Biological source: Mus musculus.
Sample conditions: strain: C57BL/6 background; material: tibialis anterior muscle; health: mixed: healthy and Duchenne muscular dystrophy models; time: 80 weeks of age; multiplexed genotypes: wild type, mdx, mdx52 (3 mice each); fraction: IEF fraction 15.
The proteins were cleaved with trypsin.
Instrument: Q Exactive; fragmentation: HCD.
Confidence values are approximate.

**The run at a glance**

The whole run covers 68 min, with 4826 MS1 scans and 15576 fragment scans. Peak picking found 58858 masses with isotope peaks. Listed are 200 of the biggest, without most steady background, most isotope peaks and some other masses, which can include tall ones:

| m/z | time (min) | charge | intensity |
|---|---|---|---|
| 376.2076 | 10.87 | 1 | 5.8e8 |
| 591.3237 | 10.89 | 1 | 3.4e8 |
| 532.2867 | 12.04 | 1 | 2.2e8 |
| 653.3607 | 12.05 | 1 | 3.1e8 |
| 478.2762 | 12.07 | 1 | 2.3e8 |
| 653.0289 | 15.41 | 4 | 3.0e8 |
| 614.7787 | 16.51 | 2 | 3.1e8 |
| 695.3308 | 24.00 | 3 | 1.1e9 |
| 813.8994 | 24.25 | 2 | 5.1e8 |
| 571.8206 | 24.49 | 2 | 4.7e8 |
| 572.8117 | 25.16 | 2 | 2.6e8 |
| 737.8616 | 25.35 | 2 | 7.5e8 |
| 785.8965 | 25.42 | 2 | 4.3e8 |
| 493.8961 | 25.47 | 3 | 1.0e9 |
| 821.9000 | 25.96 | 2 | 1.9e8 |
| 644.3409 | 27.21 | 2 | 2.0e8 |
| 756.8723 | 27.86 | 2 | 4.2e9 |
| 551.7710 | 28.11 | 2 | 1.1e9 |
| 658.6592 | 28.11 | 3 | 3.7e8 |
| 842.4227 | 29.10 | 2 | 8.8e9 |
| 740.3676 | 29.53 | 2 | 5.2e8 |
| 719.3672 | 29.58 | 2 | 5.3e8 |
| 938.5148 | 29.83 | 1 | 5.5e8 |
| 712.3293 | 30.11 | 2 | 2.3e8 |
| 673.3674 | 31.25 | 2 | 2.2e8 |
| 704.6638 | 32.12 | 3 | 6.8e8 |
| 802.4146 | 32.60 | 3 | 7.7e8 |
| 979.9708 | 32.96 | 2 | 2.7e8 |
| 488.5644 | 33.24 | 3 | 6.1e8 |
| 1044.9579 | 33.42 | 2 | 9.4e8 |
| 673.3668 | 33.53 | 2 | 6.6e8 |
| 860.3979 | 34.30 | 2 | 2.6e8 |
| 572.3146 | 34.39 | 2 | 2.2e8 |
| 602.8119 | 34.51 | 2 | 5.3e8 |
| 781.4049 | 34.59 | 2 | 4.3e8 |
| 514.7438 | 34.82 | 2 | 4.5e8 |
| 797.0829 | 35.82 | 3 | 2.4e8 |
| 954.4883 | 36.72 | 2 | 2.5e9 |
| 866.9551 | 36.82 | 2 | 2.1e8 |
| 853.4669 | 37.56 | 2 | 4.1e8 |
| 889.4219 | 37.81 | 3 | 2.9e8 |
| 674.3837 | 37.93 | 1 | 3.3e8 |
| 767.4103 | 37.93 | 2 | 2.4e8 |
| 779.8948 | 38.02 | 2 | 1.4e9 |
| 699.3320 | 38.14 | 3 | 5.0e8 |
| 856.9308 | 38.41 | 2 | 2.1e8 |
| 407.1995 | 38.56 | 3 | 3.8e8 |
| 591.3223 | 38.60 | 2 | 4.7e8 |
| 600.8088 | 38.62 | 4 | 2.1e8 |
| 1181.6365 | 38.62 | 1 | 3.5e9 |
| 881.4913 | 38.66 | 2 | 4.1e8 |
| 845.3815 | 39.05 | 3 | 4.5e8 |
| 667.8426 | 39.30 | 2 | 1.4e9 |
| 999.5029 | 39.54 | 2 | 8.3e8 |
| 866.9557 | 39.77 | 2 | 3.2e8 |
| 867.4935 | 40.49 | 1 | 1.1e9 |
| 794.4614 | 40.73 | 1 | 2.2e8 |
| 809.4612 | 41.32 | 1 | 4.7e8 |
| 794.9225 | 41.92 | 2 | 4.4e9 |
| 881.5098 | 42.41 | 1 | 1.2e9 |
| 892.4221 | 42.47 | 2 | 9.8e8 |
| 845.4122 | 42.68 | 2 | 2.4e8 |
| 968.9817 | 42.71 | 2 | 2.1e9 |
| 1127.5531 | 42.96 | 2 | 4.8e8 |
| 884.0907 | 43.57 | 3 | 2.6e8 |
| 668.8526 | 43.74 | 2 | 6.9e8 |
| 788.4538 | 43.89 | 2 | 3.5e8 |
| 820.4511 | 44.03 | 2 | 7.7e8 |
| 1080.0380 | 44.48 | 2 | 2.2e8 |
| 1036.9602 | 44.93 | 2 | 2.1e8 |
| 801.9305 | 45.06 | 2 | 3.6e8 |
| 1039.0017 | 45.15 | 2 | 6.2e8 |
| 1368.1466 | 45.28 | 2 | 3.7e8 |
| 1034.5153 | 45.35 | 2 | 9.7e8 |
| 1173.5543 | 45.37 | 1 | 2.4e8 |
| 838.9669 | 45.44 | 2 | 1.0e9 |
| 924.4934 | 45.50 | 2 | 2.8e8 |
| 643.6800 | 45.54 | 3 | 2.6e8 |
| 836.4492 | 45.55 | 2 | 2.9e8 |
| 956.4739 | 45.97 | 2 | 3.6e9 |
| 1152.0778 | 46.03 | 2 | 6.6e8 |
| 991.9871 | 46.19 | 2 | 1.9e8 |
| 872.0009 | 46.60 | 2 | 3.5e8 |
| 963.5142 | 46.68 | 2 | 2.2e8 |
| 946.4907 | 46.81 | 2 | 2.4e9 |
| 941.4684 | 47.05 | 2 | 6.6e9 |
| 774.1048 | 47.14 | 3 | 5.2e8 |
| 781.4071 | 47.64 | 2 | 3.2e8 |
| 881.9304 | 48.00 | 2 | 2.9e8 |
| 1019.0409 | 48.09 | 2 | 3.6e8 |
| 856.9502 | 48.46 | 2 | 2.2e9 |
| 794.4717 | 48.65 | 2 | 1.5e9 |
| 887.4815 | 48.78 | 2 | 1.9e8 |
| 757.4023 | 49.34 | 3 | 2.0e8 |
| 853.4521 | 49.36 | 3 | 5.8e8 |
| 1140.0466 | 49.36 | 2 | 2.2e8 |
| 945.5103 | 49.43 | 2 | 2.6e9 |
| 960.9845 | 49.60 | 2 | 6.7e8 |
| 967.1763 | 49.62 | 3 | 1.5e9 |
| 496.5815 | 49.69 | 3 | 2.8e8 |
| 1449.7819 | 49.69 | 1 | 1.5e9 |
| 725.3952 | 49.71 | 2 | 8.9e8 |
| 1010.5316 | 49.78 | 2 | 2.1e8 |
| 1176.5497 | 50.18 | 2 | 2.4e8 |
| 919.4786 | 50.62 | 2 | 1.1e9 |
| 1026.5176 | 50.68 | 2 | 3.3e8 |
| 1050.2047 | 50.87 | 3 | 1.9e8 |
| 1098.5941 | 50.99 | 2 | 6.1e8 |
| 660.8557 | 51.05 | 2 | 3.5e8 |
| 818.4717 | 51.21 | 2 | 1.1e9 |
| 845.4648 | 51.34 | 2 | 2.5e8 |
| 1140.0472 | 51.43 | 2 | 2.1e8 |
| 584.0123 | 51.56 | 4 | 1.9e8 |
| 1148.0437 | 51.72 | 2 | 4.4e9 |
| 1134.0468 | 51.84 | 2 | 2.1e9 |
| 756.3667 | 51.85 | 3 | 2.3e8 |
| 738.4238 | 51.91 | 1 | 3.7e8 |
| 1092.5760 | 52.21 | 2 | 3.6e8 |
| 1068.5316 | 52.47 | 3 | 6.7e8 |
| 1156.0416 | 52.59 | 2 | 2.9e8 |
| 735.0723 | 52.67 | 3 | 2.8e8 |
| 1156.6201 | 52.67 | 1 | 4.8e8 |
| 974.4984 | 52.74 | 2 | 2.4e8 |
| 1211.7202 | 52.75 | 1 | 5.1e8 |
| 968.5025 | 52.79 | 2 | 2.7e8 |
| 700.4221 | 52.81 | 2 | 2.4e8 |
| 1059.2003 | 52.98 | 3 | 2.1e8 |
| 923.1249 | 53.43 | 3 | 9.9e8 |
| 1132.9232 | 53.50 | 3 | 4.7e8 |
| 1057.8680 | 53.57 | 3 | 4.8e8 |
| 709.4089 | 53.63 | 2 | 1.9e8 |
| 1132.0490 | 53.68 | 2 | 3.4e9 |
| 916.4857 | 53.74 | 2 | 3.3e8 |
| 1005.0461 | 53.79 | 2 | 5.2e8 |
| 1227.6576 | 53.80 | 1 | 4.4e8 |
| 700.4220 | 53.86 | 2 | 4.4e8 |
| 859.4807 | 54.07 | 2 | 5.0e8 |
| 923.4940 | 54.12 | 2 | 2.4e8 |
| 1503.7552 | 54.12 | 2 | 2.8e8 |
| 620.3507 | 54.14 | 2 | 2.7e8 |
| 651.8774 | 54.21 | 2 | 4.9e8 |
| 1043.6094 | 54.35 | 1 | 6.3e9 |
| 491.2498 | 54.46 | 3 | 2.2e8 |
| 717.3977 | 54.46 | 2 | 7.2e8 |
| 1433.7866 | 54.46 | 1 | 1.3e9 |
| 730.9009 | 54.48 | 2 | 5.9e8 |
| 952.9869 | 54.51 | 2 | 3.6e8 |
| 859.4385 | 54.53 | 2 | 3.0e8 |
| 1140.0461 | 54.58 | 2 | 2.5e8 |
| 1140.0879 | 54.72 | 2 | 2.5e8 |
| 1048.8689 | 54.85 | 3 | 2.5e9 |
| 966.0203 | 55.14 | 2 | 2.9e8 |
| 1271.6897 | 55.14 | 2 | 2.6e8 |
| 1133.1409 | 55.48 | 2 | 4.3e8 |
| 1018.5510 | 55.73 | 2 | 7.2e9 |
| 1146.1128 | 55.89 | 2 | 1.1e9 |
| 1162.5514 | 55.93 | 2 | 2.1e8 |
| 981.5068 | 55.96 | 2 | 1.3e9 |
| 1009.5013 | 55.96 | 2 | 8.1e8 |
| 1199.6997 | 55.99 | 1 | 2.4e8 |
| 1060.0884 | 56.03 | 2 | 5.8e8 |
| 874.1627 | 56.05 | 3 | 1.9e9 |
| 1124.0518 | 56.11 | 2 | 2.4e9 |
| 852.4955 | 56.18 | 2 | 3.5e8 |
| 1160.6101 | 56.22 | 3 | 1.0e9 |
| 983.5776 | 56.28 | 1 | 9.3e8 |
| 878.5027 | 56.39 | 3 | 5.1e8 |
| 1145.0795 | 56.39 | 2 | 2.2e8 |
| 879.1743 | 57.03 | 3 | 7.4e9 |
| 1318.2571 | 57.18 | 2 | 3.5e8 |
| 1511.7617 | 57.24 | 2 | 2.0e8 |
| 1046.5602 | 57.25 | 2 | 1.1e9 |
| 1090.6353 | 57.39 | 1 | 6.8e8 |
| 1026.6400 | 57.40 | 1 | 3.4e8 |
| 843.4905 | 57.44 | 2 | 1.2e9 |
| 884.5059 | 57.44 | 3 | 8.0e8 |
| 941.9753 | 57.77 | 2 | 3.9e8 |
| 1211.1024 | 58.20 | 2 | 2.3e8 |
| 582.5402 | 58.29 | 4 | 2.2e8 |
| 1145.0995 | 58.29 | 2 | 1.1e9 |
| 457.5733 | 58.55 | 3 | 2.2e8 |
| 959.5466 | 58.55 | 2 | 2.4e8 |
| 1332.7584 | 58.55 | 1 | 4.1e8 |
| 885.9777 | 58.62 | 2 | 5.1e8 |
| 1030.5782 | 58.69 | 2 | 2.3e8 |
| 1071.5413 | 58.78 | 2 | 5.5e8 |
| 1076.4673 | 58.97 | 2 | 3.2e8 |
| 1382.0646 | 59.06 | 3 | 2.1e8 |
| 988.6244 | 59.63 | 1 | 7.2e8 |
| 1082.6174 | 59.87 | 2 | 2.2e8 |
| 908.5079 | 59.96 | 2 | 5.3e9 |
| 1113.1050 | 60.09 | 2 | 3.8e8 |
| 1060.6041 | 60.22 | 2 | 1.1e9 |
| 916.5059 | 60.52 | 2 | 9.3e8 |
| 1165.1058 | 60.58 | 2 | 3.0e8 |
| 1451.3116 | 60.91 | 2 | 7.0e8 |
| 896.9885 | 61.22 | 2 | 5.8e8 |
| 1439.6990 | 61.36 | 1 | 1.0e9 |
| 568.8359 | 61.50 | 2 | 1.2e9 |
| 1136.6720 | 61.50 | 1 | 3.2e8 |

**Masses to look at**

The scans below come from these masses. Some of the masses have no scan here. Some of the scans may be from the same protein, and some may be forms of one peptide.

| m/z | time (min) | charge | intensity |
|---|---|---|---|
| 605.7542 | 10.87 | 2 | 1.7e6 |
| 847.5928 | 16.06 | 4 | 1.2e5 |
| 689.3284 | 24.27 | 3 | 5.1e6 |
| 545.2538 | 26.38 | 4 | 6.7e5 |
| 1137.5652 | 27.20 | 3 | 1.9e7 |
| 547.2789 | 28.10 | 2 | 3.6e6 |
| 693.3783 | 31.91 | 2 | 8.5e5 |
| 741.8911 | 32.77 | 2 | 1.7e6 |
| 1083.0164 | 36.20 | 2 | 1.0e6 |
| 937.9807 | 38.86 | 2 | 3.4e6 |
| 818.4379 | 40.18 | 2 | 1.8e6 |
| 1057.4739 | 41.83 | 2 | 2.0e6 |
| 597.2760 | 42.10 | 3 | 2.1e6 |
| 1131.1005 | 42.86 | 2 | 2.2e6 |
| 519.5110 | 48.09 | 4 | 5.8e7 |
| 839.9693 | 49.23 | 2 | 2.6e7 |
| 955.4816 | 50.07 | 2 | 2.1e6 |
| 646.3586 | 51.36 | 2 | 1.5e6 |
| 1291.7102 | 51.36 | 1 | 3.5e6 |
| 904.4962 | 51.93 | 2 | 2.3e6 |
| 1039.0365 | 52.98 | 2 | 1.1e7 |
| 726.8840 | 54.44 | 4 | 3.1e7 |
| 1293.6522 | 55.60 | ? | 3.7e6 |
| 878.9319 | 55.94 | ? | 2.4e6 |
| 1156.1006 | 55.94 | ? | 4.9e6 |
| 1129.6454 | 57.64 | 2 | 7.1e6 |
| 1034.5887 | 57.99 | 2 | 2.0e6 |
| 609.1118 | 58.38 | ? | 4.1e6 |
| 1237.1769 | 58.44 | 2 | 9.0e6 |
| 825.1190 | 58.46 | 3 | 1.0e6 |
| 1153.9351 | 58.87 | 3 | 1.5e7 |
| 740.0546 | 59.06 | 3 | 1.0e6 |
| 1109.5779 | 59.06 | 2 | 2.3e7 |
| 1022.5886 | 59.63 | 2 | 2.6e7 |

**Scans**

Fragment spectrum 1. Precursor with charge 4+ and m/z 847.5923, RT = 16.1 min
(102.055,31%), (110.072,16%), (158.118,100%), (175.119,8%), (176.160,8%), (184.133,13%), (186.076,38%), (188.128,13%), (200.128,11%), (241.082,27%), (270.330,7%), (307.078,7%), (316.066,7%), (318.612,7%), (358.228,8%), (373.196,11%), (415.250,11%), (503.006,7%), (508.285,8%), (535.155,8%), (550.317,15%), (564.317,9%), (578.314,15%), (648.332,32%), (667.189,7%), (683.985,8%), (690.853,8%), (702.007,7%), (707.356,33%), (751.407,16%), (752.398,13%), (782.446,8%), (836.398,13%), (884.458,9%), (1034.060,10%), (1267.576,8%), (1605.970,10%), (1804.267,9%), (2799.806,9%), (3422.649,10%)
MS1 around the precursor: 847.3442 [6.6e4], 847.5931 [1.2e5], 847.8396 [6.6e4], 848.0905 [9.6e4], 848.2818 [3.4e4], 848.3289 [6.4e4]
Suggested sequence: (+229.16)-QGYEEEEDDDDDDGDDDSTEHVHQAHR
Assignment confidence: 90%
Other possibilities: n/a
From: Histidine rich calcium binding protein (Hrc, G5E8J6)
Fragment annotation:
Imm-E: 102.055
Imm-H: 110.072
y1: 175.119
b1: 358.228
b2: 415.250
a3: 550.317
b3: 578.314
y5: 648.332
b4: 707.356
b5: 836.398
y7: 884.458

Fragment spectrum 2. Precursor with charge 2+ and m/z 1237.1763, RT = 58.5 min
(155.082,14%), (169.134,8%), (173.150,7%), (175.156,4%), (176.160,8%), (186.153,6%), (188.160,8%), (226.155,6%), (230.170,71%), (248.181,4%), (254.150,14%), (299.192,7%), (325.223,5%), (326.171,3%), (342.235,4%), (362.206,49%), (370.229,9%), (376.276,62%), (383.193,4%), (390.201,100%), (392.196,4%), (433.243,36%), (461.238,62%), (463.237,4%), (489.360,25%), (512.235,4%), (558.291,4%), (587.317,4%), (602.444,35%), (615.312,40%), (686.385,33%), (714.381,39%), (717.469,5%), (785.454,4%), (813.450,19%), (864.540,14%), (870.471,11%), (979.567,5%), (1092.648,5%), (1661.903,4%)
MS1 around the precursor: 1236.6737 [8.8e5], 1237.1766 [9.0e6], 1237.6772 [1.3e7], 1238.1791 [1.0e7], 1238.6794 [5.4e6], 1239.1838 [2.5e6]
Suggested sequence: (+229.16)-C(+57.02)APGVVGPVEADIDFDIIK(+229.16)
Assignment confidence: 99%
Other possibilities: n/a
From: Filamin-C (Flnc, Q8VHX6)
Fragment annotation:
int(PG): 155.082
tag ion: 230.170
int(PGV): 254.150
int(PVE): 326.171
a1: 362.206
y1: 376.276
int(GPVE): 383.193
b1: 390.201
a2: 433.243
b2: 461.238
y2: 489.360
int(PVEAD): 512.235
b3: 558.291
a4: 587.317
y3: 602.444
b4: 615.312
a5: 686.385
b5: 714.381
y4: 717.469
a6: 785.454
b6: 813.450
y5: 864.540
b7: 870.471
y6: 979.567
y7: 1092.648

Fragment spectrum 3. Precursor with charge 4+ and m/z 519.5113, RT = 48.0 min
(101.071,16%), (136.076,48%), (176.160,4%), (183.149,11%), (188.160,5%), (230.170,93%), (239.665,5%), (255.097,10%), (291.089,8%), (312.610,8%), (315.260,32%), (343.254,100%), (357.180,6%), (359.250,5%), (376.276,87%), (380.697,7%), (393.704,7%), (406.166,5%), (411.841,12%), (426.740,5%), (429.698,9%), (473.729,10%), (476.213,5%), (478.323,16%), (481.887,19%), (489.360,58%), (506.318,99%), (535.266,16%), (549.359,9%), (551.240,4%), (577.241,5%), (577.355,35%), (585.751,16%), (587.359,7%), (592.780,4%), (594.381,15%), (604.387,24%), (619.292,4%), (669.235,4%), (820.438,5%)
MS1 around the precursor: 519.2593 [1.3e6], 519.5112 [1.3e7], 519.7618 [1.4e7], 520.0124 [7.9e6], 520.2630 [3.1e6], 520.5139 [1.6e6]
Suggested sequence: unknown

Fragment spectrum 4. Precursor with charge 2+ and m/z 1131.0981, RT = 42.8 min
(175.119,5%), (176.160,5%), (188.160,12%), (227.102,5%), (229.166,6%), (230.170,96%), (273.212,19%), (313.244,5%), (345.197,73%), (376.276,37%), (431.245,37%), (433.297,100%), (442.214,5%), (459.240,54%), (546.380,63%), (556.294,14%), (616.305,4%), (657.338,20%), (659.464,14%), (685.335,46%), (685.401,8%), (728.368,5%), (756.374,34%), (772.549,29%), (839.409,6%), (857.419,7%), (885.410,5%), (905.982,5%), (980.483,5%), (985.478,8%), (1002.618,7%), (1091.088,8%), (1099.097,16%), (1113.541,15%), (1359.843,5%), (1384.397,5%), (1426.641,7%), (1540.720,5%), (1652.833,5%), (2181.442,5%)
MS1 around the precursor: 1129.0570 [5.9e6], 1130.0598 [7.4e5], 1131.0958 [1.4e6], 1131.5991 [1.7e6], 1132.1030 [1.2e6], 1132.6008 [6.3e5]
Suggested sequence: (+229.16)-DNPEATQQM(+15.99)NDLIIGK(+229.16)
Assignment confidence: 99%
Other possibilities: n/a
From: E3 ubiquitin-protein ligase UBR4 (Ubr4, A2AN08)
Fragment annotation:
int(PE): 227.102
tag ion: 230.170
b1: 345.197
y1: 376.276
a2: 431.245
y2: 433.297
b2-NH3: 442.214
b2: 459.240
y3: 546.380
b3: 556.294
a4: 657.338
y4: 659.464
b4: 685.335
b5: 756.374
y5: 772.549
b6-H2O: 839.409
b6: 857.419
b7: 985.478
prec-CH4SO 2+: 1099.097
b8: 1113.541

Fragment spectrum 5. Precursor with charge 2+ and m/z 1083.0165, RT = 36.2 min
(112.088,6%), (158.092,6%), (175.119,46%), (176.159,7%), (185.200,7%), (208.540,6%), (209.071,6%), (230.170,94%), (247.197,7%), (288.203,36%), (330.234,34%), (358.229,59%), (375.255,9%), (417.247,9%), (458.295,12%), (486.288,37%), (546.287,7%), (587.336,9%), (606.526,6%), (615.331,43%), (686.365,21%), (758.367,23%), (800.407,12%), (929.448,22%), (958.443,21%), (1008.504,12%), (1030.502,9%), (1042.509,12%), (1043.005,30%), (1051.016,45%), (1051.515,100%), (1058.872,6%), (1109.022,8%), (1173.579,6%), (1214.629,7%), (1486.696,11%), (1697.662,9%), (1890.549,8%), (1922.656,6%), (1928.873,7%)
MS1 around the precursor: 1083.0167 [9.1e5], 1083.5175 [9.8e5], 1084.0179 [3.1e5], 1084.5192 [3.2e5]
Suggested sequence: (+229.16)-QQEANETLAEM(+15.99)EEELR
Assignment confidence: 99%
Other possibilities: n/a
From: Vesicle transport through interaction with t-SNAREs homolog 1B (Vti1b, O88384)
Fragment annotation:
Imm-R-NH3: 112.088
y1-NH3: 158.092
y1: 175.119
tag ion: 230.170
y2: 288.203
a1: 330.234
b1: 358.229
y3: 417.247
a2: 458.295
b2: 486.288
y4: 546.287
a3: 587.336
b3: 615.331
b4: 686.365
y6-CH4SO: 758.367
b5: 800.407
b6: 929.448
y8-CH4SO: 958.443
b7: 1030.502
prec-CH4SO 2+: 1051.016
prec-CH4SO 2+ M+1: 1051.515
b9: 1214.629
y13-CH4SO: 1486.696

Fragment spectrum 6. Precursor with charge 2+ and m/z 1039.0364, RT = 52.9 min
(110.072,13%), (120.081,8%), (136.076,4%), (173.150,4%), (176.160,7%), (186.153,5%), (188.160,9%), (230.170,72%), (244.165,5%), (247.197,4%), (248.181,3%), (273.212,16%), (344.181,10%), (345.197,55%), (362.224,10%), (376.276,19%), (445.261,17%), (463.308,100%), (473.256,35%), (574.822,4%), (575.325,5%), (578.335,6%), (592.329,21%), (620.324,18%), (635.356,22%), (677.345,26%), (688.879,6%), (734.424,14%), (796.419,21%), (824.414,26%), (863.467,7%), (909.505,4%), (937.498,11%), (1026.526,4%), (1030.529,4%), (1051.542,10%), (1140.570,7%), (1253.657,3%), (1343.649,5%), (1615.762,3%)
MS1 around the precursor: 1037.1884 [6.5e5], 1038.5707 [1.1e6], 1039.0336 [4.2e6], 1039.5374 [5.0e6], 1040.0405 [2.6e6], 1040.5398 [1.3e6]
Suggested sequence: (+229.16)-DQFGFINYEVGDSK(+229.16)
Assignment confidence: 99%
Other possibilities: n/a
From: Cold shock domain-containing protein E1 (Csde1, Q91W50)
Fragment annotation:
Imm-F: 120.081
Imm-Y: 136.076
tag ion: 230.170
b1: 345.197
y1: 376.276
a2: 445.261
y2: 463.308
b2: 473.256
y3: 578.335
a3: 592.329
b3: 620.324
y4: 635.356
b4: 677.345
y5: 734.424
a5: 796.419
b5: 824.414
y6: 863.467
a6: 909.505
b6: 937.498
y7: 1026.526
prec-NH3 2+: 1030.529
b7: 1051.542
y8: 1140.570
y9: 1253.657
b9: 1343.649

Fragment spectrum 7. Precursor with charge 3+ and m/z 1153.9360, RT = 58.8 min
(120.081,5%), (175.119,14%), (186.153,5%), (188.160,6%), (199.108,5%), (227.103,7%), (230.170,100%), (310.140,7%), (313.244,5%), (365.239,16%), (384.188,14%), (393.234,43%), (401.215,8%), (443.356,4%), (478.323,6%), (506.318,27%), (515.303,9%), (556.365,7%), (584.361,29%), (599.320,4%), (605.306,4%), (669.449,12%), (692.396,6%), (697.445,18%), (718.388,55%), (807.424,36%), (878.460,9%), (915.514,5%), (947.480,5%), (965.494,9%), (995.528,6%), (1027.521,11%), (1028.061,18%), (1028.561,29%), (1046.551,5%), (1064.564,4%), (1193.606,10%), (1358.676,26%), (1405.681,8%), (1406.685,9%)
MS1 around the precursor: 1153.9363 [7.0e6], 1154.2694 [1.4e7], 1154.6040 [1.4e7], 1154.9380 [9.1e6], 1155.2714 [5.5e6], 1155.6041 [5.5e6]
Suggested sequence: (+229.16)-YLWDASVEPDPEK(+229.16)IPSFPPDLGFPER
Assignment confidence: 99%
Other possibilities: n/a
From: NADH dehydrogenase [ubiquinone] 1 beta subcomplex subunit 7 (Ndufb7, Q9CR61)
Fragment annotation:
Imm-F: 120.081
y1: 175.119
int(EP-CO): 199.108
int(EP): 227.103
tag ion: 230.170
int(PDP): 310.140
a1: 365.239
y3-NH3: 384.188
b1: 393.234
y3: 401.215
a2: 478.323
b2: 506.318
int(PEK(+229.16)): 584.361
y5: 605.306
b3: 692.396
int(PEK(+229.16)I): 697.445
y6: 718.388
b4: 807.424
b5: 878.460
b6-H2O: 947.480
b6: 965.494
y9: 1027.521
y16 2+: 1028.061
y16 2+ M+1: 1028.561
b7-H2O: 1046.551
b7: 1064.564
b8: 1193.606
y12: 1358.676
b10: 1405.681
b10 M+1: 1406.685

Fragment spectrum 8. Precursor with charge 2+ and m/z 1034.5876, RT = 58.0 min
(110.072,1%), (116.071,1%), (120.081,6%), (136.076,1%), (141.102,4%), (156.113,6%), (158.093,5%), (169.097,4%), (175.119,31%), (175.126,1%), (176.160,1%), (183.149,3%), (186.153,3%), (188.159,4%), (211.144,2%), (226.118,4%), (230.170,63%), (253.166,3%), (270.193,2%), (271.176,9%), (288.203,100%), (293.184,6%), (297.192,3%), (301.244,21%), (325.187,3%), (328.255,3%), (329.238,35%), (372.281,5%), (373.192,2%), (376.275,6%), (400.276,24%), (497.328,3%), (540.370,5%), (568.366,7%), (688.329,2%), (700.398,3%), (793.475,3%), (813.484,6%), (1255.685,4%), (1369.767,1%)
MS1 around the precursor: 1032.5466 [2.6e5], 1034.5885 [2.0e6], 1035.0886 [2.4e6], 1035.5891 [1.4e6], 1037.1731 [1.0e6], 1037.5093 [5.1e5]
Suggested sequence: (+229.16)-VAPAPAGVFTDIPISN(+0.98)IR
Assignment confidence: 99%
Other possibilities: n/a
From: Dihydrolipoyllysine-residue acetyltransferase component of pyruvate dehydrogenase complex, mitochondrial (Dlat, Q8BMF4)
Fragment annotation:
Imm-F: 120.081
int(AP-CO): 141.102
y1-NH3: 158.093
int(AP): 169.097
y1: 175.119
int(IP-CO): 183.149
int(IP): 211.144
int(PAG): 226.118
tag ion: 230.170
y2-H2O: 270.193
y2-NH3: 271.176
y2: 288.203
a1: 301.244
int(PAGV): 325.187
b1: 329.238
a2: 372.281
b2: 400.276
b3: 497.328
a4: 540.370
b4: 568.366
y6: 700.398
b7: 793.475
y7: 813.484
b11: 1255.685

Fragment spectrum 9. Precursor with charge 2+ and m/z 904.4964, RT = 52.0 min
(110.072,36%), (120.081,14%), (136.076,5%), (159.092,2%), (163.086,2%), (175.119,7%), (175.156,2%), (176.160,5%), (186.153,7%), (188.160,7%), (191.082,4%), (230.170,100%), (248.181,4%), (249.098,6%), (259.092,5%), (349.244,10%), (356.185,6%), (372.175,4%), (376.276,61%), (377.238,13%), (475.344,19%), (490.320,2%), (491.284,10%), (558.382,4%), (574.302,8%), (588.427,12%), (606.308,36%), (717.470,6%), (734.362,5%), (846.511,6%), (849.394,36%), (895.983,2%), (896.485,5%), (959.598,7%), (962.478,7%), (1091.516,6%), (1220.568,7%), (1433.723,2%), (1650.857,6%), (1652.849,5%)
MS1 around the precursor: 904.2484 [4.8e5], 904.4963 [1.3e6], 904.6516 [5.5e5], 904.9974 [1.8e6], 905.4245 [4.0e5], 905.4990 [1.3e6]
Suggested sequence: (+229.16)-FNDQDIEEIVK(+229.16)
Assignment confidence: 99%
Other possibilities: n/a
From: RNA polymerase-associated protein RTF1 homolog (Rtf1, A2AQ19)
Fragment annotation:
Imm-F: 120.081
tag ion: 230.170
int(EE): 259.092
a1: 349.244
int(IEE): 372.175
y1: 376.276
b1: 377.238
y2: 475.344
b2: 491.284
y3: 588.427
b3: 606.308
y4: 717.470
b4: 734.362
y5: 846.511
b5: 849.394
prec-NH3 2+: 895.983
y6: 959.598
b6: 962.478
b7: 1091.516
b8: 1220.568

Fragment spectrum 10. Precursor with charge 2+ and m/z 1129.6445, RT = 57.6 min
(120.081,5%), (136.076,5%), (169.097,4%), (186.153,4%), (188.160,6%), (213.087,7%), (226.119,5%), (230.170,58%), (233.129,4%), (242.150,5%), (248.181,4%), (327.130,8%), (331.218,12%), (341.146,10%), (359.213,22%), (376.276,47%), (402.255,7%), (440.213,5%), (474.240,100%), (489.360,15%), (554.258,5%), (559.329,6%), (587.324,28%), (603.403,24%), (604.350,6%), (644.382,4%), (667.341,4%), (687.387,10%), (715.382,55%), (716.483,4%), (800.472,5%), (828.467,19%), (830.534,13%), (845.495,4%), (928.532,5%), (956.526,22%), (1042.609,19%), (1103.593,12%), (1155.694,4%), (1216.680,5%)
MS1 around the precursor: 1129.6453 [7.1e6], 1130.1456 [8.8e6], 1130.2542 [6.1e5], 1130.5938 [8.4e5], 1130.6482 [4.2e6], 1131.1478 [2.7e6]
Suggested sequence: (+229.16)-EDIQIQFLPDNINIK(+229.16)
Assignment confidence: 99%
Other possibilities: n/a
From: NudC domain-containing protein 1 (Nudcd1, Q6PIP5)
Fragment annotation:
Imm-F: 120.081
int(PD): 213.087
tag ion: 230.170
int(IQ): 242.150
int(PDN): 327.130
a1: 331.218
b1: 359.213
y1: 376.276
int(LPDN): 440.213
b2: 474.240
y2: 489.360
int(PDNIN): 554.258
a3: 559.329
b3: 587.324
y3: 603.403
int(PDNINI): 667.341
a4: 687.387
b4: 715.382
y4: 716.483
a5: 800.472
b5: 828.467
y5: 830.534
y6-NH3: 928.532
b6: 956.526
y7: 1042.609
b7: 1103.593
y8: 1155.694
b8: 1216.680

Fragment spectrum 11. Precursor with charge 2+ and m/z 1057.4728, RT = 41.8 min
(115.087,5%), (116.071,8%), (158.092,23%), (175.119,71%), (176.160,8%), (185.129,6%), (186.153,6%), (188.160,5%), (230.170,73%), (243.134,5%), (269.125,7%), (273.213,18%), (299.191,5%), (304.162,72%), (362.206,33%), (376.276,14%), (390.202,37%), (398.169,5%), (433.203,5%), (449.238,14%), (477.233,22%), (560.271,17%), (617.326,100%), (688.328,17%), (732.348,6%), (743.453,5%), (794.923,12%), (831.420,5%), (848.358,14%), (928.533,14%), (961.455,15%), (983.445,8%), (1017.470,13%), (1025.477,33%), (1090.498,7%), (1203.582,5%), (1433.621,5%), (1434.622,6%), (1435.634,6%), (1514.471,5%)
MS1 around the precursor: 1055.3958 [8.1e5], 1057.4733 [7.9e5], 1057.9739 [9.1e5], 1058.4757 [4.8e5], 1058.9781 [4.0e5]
Suggested sequence: (+229.16)-C(+57.02)SM(+15.99)QC(+57.02)LEEVDALEER
Assignment confidence: 99%
Other possibilities: n/a
From: Thiopurine S-methyltransferase (Tpmt, O55060)
Fragment annotation:
y1-NH3: 158.092
y1: 175.119
int(AL): 185.129
tag ion: 230.170
int(LE): 243.134
y2: 304.162
a1: 362.206
b1: 390.202
y3: 433.203
a2: 449.238
b2: 477.233
b3-CH4SO: 560.271
y5: 617.326
b4-CH4SO: 688.328
y6: 732.348
y7: 831.420
b5-CH4SO: 848.358
prec-CH4SO 2+: 1025.477
b10-CH4SO: 1433.621
b10-CH4SO M+1: 1434.622
b10-CH4SO M+2: 1435.634

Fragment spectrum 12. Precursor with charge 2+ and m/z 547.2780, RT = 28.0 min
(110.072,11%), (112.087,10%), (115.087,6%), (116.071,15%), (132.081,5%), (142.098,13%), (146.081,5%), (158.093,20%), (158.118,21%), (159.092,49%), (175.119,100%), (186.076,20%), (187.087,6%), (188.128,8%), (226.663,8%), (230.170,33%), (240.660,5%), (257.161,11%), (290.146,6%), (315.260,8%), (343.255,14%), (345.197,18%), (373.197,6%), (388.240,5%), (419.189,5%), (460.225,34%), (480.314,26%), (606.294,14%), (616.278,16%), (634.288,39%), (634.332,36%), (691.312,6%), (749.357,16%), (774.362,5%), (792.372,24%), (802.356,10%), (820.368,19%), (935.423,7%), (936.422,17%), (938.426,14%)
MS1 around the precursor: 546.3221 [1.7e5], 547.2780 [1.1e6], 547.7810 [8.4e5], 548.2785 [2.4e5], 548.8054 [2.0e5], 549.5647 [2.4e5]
Suggested sequence: (+229.16)-DDSSWVR
Assignment confidence: 98%
Other possibilities: n/a
From: Dystonin (Dst, Q91ZU6)
Fragment annotation:
Imm-R-NH3: 112.087
y1-NH3: 158.093
Imm-W: 159.092
y1: 175.119
tag ion: 230.170
y2-NH3: 257.161
b1: 345.197
b2: 460.225
a4: 606.294
b4-H2O: 616.278
b4: 634.288
y5: 634.332
y6: 749.357
a5: 792.372
b5-H2O: 802.356
b5: 820.368

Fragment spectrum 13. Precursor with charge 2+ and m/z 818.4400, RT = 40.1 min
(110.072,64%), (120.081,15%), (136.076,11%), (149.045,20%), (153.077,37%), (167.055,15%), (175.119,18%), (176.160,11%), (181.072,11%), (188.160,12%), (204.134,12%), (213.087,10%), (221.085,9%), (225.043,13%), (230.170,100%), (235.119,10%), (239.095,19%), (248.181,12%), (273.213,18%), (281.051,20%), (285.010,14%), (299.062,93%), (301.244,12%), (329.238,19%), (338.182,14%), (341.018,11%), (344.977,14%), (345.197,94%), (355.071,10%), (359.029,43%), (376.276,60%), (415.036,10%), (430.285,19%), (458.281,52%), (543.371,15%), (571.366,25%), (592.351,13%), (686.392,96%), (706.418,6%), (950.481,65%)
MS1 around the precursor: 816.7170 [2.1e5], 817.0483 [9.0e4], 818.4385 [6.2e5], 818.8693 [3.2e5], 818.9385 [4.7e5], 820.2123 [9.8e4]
Suggested sequence: (+229.16)-DLIDPC(+57.02)TSEK(+229.16)
Assignment confidence: 99%
Other possibilities: n/a
From: Dystonin (Dst, Q91ZU6)
Fragment annotation:
tag ion: 230.170
b1: 345.197
y1: 376.276
a2: 430.285
b2: 458.281
a3: 543.371
b3: 571.366
y3: 592.351
b4: 686.392
y6: 950.481

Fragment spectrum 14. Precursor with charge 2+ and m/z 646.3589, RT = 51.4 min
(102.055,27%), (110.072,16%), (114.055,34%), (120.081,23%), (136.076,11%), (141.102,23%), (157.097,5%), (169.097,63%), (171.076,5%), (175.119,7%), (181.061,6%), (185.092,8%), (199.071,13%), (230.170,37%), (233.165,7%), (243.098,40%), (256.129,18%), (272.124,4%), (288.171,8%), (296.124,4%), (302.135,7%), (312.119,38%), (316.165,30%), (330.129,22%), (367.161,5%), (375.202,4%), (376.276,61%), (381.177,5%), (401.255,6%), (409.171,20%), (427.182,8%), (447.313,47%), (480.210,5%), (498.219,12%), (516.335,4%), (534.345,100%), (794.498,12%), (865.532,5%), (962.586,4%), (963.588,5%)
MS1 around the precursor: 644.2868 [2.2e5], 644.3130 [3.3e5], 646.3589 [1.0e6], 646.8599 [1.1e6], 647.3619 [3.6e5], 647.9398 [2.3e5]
Suggested sequence: (+42.01)-AESPAFLSAK(+229.16)
Assignment confidence: 99%
Other possibilities: n/a
From: Damage-control phosphatase ARMT1 (Armt1, A6H630)
Fragment annotation:
Imm-E: 102.055
b1: 114.055
Imm-F: 120.081
int(PA-CO): 141.102
int(SP-CO): 157.097
int(PA): 169.097
int(SP): 185.092
tag ion: 230.170
b2: 243.098
int(SPA): 256.129
a3: 302.135
b3-H2O: 312.119
int(PAF): 316.165
b3: 330.129
y1: 376.276
b4-H2O: 409.171
b4: 427.182
y2: 447.313
b5-H2O: 480.210
b5: 498.219
y3-H2O: 516.335
y3: 534.345
y5: 794.498
y6: 865.532
y7: 962.586
y7 M+1: 963.588

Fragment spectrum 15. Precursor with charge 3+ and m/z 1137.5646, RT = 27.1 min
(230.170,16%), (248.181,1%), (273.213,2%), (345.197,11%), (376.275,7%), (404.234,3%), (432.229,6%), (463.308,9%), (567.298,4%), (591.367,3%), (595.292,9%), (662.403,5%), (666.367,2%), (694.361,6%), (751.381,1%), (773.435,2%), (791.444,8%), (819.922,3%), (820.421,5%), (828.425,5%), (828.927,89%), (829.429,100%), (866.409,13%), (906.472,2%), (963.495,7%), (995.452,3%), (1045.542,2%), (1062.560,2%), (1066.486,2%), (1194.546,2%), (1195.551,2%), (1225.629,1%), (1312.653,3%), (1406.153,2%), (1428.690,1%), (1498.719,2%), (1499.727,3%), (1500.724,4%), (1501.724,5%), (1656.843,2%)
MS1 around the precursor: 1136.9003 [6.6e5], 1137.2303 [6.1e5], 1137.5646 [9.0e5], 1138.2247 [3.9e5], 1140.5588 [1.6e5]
Suggested sequence: no peptide assigned

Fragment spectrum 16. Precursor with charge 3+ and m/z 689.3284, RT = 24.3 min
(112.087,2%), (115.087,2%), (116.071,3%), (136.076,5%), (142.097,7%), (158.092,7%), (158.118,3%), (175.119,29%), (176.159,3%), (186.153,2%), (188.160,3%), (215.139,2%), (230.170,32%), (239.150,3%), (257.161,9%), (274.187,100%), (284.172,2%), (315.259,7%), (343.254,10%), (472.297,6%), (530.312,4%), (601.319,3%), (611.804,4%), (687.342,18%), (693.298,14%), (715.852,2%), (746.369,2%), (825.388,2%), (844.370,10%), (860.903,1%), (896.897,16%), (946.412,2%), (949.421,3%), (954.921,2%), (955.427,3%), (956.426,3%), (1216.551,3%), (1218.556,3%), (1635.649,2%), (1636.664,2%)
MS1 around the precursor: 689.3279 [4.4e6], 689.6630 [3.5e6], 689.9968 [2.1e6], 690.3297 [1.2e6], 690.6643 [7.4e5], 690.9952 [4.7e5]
Suggested sequence: (+229.16)-IEC(+57.02)D(-18.01)DK(+229.16)GDGSC(+57.02)DVR
Assignment confidence: 45%
Other possibilities: (+229.16)-IEC(+57.02)DD(-18.01)K(+229.16)GDGSC(+57.02)DVR, 45%
The fragments leave the site open.
From: Filamin-C (Flnc, Q8VHX6) (or a close relative)
Fragment annotation, taking the likeliest candidate:
Imm-R-NH3: 112.087
y1-NH3: 158.092
y1: 175.119
tag ion: 230.170
y2-NH3: 257.161
y2: 274.187
a1: 315.259
b1: 343.254
b2: 472.297
int(DK(+229.16)G): 530.312
b6 2+: 601.319
y9 2+: 611.804
b8 2+: 687.342
y6: 693.298
b9 2+: 715.852
b5: 844.370
b12 2+: 896.897

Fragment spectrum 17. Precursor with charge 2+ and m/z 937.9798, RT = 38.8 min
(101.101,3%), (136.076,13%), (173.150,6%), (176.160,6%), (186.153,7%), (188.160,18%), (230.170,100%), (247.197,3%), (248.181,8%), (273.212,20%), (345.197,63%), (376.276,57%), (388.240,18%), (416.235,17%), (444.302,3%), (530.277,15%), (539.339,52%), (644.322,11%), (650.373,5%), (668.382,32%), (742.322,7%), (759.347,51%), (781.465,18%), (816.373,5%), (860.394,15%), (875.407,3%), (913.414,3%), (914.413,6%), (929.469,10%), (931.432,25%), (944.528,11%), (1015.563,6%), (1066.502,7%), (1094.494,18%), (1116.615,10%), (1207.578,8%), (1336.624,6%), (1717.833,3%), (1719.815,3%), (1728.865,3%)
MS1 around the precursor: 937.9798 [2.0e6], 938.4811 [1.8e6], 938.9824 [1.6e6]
Suggested sequence: (+229.16)-DANNDTAYIEYK(+229.16)
Assignment confidence: 99%
Other possibilities: n/a
From: Disco interacting protein 2 homolog C (Dip2c, E9PWR4)
Fragment annotation:
Imm-Y: 136.076
tag ion: 230.170
b1: 345.197
y1: 376.276
a2: 388.240
b2: 416.235
b3: 530.277
y2: 539.339
b4: 644.322
y3-H2O: 650.373
y3: 668.382
b5-NH3: 742.322
b5: 759.347
y4: 781.465
b6: 860.394
b7-H2O: 913.414
b7-NH3: 914.413
prec-NH3 2+: 929.469
b7: 931.432
y5: 944.528
y6: 1015.563
a8: 1066.502
b8: 1094.494
y7: 1116.615
b9: 1207.578
b10: 1336.624

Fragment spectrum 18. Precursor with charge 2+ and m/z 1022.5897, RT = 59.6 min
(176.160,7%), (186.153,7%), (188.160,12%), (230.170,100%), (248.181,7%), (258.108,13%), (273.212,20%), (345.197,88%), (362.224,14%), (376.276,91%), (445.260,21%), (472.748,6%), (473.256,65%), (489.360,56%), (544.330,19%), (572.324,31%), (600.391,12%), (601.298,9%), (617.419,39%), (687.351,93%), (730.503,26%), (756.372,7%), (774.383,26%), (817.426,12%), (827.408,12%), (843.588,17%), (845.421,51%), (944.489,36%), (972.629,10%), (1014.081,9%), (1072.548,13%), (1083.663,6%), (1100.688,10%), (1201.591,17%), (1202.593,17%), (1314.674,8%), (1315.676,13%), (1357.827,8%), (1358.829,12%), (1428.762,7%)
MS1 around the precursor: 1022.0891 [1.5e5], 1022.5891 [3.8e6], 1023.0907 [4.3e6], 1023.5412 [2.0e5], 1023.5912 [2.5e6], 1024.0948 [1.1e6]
Suggested sequence: (+229.16)-DQVDSAVQELLQLK(+229.16)
Assignment confidence: 99%
Other possibilities: n/a
From: Bifunctional glutamate/proline--tRNA ligase (Eprs1, Q8CGC7)
Fragment annotation:
tag ion: 230.170
int(QE): 258.108
b1: 345.197
y1: 376.276
a2: 445.260
b2: 473.256
y2: 489.360
a3: 544.330
b3: 572.324
y3: 617.419
b4: 687.351
y4: 730.503
b5-H2O: 756.372
b5: 774.383
a6: 817.426
b6-H2O: 827.408
y5: 843.588
b6: 845.421
b7: 944.489
y6: 972.629
prec-NH3 2+: 1014.081
b8: 1072.548
y7-NH3: 1083.663
y7: 1100.688
b9: 1201.591
b9 M+1: 1202.593
b10: 1314.674
b10 M+1: 1315.676
y10: 1357.827
y10 M+1: 1358.829

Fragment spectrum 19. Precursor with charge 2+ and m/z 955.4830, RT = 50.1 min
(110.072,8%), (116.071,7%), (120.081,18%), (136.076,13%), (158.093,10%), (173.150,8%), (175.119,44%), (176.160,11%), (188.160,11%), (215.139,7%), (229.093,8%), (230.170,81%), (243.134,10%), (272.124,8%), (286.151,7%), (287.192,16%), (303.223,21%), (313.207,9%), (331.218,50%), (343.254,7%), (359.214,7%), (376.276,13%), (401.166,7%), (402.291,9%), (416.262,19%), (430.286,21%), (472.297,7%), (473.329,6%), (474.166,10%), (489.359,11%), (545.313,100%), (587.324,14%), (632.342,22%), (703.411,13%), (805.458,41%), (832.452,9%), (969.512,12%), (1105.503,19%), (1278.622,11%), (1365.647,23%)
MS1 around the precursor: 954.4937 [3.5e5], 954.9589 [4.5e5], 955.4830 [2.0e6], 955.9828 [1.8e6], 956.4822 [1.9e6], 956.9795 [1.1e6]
Suggested sequence: (+229.16)-TVDSPTC(+57.02)DFLELQR
Assignment confidence: 99%
Other possibilities: n/a
From: Cell cycle and apoptosis regulator protein 2 (Ccar2, Q8VDP4)
Fragment annotation:
Imm-F: 120.081
y1-NH3: 158.093
y1: 175.119
int(LE-CO): 215.139
tag ion: 230.170
int(LE): 243.134
y2-NH3: 286.151
a1: 303.223
b1: 331.218
int(DSPT): 401.166
a2: 402.291
y3: 416.262
b2: 430.286
int(PTC(+57.02)D): 474.166
b3: 545.313
b4: 632.342
y6: 805.458
b8: 1105.503
y10: 1278.622
b10: 1365.647

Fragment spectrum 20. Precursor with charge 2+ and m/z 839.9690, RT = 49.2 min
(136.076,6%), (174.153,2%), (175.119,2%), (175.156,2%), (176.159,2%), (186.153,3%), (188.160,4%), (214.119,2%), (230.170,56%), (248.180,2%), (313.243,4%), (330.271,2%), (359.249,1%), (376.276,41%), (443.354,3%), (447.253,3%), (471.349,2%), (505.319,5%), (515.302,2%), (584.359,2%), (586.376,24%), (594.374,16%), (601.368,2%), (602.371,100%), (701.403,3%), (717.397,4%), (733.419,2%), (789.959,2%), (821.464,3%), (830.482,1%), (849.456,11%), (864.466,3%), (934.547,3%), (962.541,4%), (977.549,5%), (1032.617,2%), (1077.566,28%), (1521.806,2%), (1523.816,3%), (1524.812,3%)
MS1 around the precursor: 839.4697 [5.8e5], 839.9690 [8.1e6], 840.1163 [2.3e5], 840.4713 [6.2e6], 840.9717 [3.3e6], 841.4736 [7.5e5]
Suggested sequence: (+229.16)-LYDK(+100.02)IDPEK(+229.16)
Assignment confidence: 90%
Other possibilities: n/a
From: Acyl carrier protein, mitochondrial (Ndufab1, Q9CR21)
Fragment annotation:
Imm-Y: 136.076
tag ion: 230.170
y1-NH3: 359.249
y1: 376.276
y2: 505.319
y3-H2O: 584.359
y3: 602.371
y4: 717.397
a4: 821.464
y5: 830.482
b4: 849.456
a5: 934.547
b5: 962.541
b6: 1077.566

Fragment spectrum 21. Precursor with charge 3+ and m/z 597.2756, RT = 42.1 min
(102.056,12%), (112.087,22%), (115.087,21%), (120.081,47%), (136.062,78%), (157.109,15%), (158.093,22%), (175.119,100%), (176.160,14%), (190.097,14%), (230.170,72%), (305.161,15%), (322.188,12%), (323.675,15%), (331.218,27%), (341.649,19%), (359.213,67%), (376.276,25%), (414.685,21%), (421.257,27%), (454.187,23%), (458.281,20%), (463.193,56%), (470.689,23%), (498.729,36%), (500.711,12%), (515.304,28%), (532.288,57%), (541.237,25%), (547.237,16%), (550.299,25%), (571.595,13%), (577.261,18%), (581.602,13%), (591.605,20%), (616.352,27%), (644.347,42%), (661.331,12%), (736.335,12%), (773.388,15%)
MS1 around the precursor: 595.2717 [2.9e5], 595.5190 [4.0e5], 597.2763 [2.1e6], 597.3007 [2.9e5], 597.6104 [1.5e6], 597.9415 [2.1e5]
Suggested sequence: (+229.16)-EVGEENVSEEVFR with a calcium ion in place of two protons (+37.947 Da); the site is not settled
Assignment confidence: 90%
Other possibilities: n/a
From: Histidine rich calcium binding protein (Hrc, G5E8J6)
Fragment annotation:
Imm-E: 102.056
Imm-R-NH3: 112.087
Imm-F: 120.081
y1-H2O: 157.109
y1-NH3: 158.093
y1: 175.119
tag ion: 230.170
y2-NH3: 305.161
y2: 322.188
a1: 331.218
b1: 359.213
y3: 421.257
b2: 458.281
y8-NH3 2+: 500.711
b3: 515.304
y4-H2O: 532.288
y4: 550.299
prec-NH3 3+: 591.605
a4: 616.352
b4: 644.347
b5: 773.388

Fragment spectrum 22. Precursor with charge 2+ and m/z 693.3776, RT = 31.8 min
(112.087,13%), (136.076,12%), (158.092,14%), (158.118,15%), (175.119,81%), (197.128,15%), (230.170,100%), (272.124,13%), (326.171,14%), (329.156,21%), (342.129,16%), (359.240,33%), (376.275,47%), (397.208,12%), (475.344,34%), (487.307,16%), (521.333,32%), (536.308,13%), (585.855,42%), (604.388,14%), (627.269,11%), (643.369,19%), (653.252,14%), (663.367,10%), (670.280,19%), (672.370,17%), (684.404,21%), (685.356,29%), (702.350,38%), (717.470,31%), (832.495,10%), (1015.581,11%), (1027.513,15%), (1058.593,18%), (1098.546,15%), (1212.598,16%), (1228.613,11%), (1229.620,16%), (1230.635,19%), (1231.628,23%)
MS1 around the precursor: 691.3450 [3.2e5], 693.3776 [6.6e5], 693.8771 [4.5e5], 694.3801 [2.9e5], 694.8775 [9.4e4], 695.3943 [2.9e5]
Suggested sequence: (+229.16)-DEK(+100.02)PVEAIR
Assignment confidence: 90%
Other possibilities: n/a
From: DnaJ homolog subfamily C member 3 (Dnajc3, Q91YW3)
Fragment annotation:
Imm-R-NH3: 112.087
y1-NH3: 158.092
y1: 175.119
tag ion: 230.170
int(PVE): 326.171
y3: 359.240
int(PVEA): 397.208
y6: 684.404
b3: 702.350
b6: 1027.513
b7: 1098.546

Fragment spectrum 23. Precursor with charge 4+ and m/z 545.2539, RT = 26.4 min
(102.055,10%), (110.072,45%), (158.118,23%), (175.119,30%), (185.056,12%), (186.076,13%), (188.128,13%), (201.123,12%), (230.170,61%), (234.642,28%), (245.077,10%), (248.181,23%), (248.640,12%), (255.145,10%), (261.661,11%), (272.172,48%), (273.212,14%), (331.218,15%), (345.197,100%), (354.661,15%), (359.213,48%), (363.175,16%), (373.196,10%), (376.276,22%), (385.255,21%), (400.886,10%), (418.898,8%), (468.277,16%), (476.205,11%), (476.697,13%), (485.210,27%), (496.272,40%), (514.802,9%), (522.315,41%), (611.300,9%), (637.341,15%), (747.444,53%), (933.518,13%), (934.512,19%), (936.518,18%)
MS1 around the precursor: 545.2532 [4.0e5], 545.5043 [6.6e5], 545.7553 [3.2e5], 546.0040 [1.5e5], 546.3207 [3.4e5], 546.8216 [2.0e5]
Suggested sequence: (+229.16)-EHDNEDLGDSAEN(+0.98)HLPR
Assignment confidence: 99%
Other possibilities: n/a
From: Histidine rich calcium binding protein (Hrc, G5E8J6)
Fragment annotation:
Imm-E: 102.055
Imm-H: 110.072
y1: 175.119
tag ion: 230.170
int(ED): 245.077
b2 2+: 248.640
y2-NH3: 255.145
y4 2+: 261.661
y2: 272.172
a1: 331.218
b4-NH3 2+: 354.661
b1: 359.213
b4 2+: 363.175
y3: 385.255
a2: 468.277
b6-H2O 2+: 476.205
b6-NH3 2+: 476.697
b6 2+: 485.210
b2: 496.272
y4: 522.315
b3: 611.300
y5: 637.341

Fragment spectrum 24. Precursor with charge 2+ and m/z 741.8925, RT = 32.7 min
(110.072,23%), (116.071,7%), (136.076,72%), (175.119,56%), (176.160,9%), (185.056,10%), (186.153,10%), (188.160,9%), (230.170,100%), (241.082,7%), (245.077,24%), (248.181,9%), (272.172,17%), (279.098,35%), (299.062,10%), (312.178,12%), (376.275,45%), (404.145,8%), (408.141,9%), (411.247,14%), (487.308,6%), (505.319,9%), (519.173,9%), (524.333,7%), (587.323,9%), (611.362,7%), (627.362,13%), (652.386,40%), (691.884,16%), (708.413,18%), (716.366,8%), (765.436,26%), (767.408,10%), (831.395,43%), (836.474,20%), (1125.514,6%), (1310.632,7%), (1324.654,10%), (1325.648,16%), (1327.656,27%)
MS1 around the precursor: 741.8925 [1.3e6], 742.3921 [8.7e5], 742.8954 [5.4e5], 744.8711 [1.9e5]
Suggested sequence: (+229.16)-EK(+100.02)EDFEK(+229.16)
Assignment confidence: 90%
Other possibilities: n/a
From: Bifunctional glutamate/proline--tRNA ligase (Eprs1, Q8CGC7)
Fragment annotation:
tag ion: 230.170
y1: 376.275
y2-H2O: 487.308
y2: 505.319
b2: 587.323
y3: 652.386
b3: 716.366
y4: 767.408
b4: 831.395

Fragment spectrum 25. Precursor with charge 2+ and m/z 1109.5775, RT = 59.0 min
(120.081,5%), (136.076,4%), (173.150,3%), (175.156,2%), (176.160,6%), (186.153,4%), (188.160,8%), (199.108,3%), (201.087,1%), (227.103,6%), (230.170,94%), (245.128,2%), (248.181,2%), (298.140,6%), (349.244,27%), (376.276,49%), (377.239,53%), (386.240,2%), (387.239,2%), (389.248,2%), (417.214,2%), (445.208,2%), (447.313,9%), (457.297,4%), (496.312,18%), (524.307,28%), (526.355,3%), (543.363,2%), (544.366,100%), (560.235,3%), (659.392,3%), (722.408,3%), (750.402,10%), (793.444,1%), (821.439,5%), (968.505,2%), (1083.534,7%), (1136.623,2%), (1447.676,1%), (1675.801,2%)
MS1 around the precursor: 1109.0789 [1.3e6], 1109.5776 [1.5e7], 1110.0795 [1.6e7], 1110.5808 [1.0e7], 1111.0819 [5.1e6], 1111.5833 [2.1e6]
Suggested sequence: (+229.16)-FFPEAFDYAELDPAK(+229.16)
Assignment confidence: 99%
Other possibilities: n/a
From: Smoothelin-like protein 1 (Smtnl1, Q99LM3)
Fragment annotation:
Imm-F: 120.081
Imm-Y: 136.076
int(PE-CO): 199.108
int(EA): 201.087
int(PE): 227.103
tag ion: 230.170
int(FP): 245.128
int(PEA): 298.140
a1: 349.244
y1: 376.276
b1: 377.239
int(FPEA): 445.208
y2: 447.313
a2: 496.312
b2: 524.307
y3-H2O: 526.355
y3: 544.366
int(PEAFD): 560.235
y4: 659.392
a4: 722.408
b4: 750.402
a5: 793.444
b5: 821.439
b6: 968.505
b7: 1083.534

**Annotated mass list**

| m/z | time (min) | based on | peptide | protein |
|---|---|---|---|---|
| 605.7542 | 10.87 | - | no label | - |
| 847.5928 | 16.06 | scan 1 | (+229.16)-QGYEEEEDDDDDDGDDDSTEHVHQAHR | Hrc |
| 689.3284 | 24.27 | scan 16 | (+229.16)-IEC(+57.02)D(-18.01)DK(+229.16)GDGSC(+57.02)DVR (site uncertain) | Flnc (or a close relative) |
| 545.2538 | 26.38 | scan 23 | (+229.16)-EHDNEDLGDSAEN(+0.98)HLPR | Hrc |
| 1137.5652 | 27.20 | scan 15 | no label | - |
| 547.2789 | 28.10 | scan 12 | (+229.16)-DDSSWVR | Dst |
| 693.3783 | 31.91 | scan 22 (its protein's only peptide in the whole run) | (+229.16)-DEK(+100.02)PVEAIR | Dnajc3 (rests on one peptide) |
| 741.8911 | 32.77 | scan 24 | (+229.16)-EK(+100.02)EDFEK(+229.16) | Eprs1 |
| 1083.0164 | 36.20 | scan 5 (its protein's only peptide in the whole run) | (+229.16)-QQEANETLAEM(+15.99)EEELR | Vti1b (rests on one peptide) |
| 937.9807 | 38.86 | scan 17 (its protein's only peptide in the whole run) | (+229.16)-DANNDTAYIEYK(+229.16) | Dip2c (rests on one peptide) |
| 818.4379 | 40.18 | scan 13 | (+229.16)-DLIDPC(+57.02)TSEK(+229.16) | Dst |
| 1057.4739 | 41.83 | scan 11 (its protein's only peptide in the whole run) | (+229.16)-C(+57.02)SM(+15.99)QC(+57.02)LEEVDALEER | Tpmt (rests on one peptide) |
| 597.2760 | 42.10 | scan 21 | (+229.16)-EVGEENVSEEVFR, carrying a calcium ion in place of two protons (+37.947 Da) at an undetermined site | Hrc |
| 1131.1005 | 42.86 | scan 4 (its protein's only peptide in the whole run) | (+229.16)-DNPEATQQM(+15.99)NDLIIGK(+229.16) | Ubr4 (rests on one peptide) |
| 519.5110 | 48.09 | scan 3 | no label | - |
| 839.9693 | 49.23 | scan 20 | (+229.16)-LYDK(+100.02)IDPEK(+229.16) | Ndufab1 |
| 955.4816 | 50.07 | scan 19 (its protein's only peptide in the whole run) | (+229.16)-TVDSPTC(+57.02)DFLELQR | Ccar2 (rests on one peptide) |
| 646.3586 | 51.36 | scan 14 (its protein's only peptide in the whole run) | (+42.01)-AESPAFLSAK(+229.16) | Armt1 (rests on one peptide) |
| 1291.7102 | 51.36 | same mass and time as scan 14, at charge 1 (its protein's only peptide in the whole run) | (+42.01)-AESPAFLSAK(+229.16) | Armt1 (rests on one peptide) |
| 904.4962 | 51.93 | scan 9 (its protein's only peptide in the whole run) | (+229.16)-FNDQDIEEIVK(+229.16) | Rtf1 (rests on one peptide) |
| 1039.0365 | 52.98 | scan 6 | (+229.16)-DQFGFINYEVGDSK(+229.16) | Csde1 |
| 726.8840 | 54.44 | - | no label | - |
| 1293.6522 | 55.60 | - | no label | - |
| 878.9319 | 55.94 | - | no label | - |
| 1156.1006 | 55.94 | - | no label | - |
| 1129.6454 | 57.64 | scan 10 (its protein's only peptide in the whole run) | (+229.16)-EDIQIQFLPDNINIK(+229.16) | Nudcd1 (rests on one peptide) |
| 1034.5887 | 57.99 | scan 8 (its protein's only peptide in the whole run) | (+229.16)-VAPAPAGVFTDIPISN(+0.98)IR | Dlat (rests on one peptide) |
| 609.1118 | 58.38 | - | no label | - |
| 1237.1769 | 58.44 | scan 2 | (+229.16)-C(+57.02)APGVVGPVEADIDFDIIK(+229.16) | Flnc |
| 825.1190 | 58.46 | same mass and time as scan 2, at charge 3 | (+229.16)-C(+57.02)APGVVGPVEADIDFDIIK(+229.16) | Flnc |
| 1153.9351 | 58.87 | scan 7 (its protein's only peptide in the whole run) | (+229.16)-YLWDASVEPDPEK(+229.16)IPSFPPDLGFPER | Ndufb7 (rests on one peptide) |
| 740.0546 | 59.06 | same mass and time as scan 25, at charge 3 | (+229.16)-FFPEAFDYAELDPAK(+229.16) | Smtnl1 |
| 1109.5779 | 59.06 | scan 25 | (+229.16)-FFPEAFDYAELDPAK(+229.16) | Smtnl1 |
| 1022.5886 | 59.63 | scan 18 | (+229.16)-DQVDSAVQELLQLK(+229.16) | Eprs1 |

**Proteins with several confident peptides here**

- Scans 1, 21 and 23: 3 peptides of Histidine rich calcium binding protein (Hrc, G5E8J6). These scans cover residues 97-109, 120-136 and 337-363 of its 738 residues.
- Scans 2 and 16: 2 peptides of Filamin-C (Flnc, Q8VHX6). These scans cover residues 617-630 and 806-824 of its 2726 residues. 1 of the peptides could also come from a close relative.
- Scans 12 and 13: 2 peptides of Dystonin (Dst, Q91ZU6). These scans cover residues 1706-1715 and 6709-6715 of its 7393 residues.
- Scans 18 and 24: 2 peptides of Bifunctional glutamate/proline--tRNA ligase (Eprs1, Q8CGC7). These scans cover residues 244-250 and 926-939 of its 1512 residues.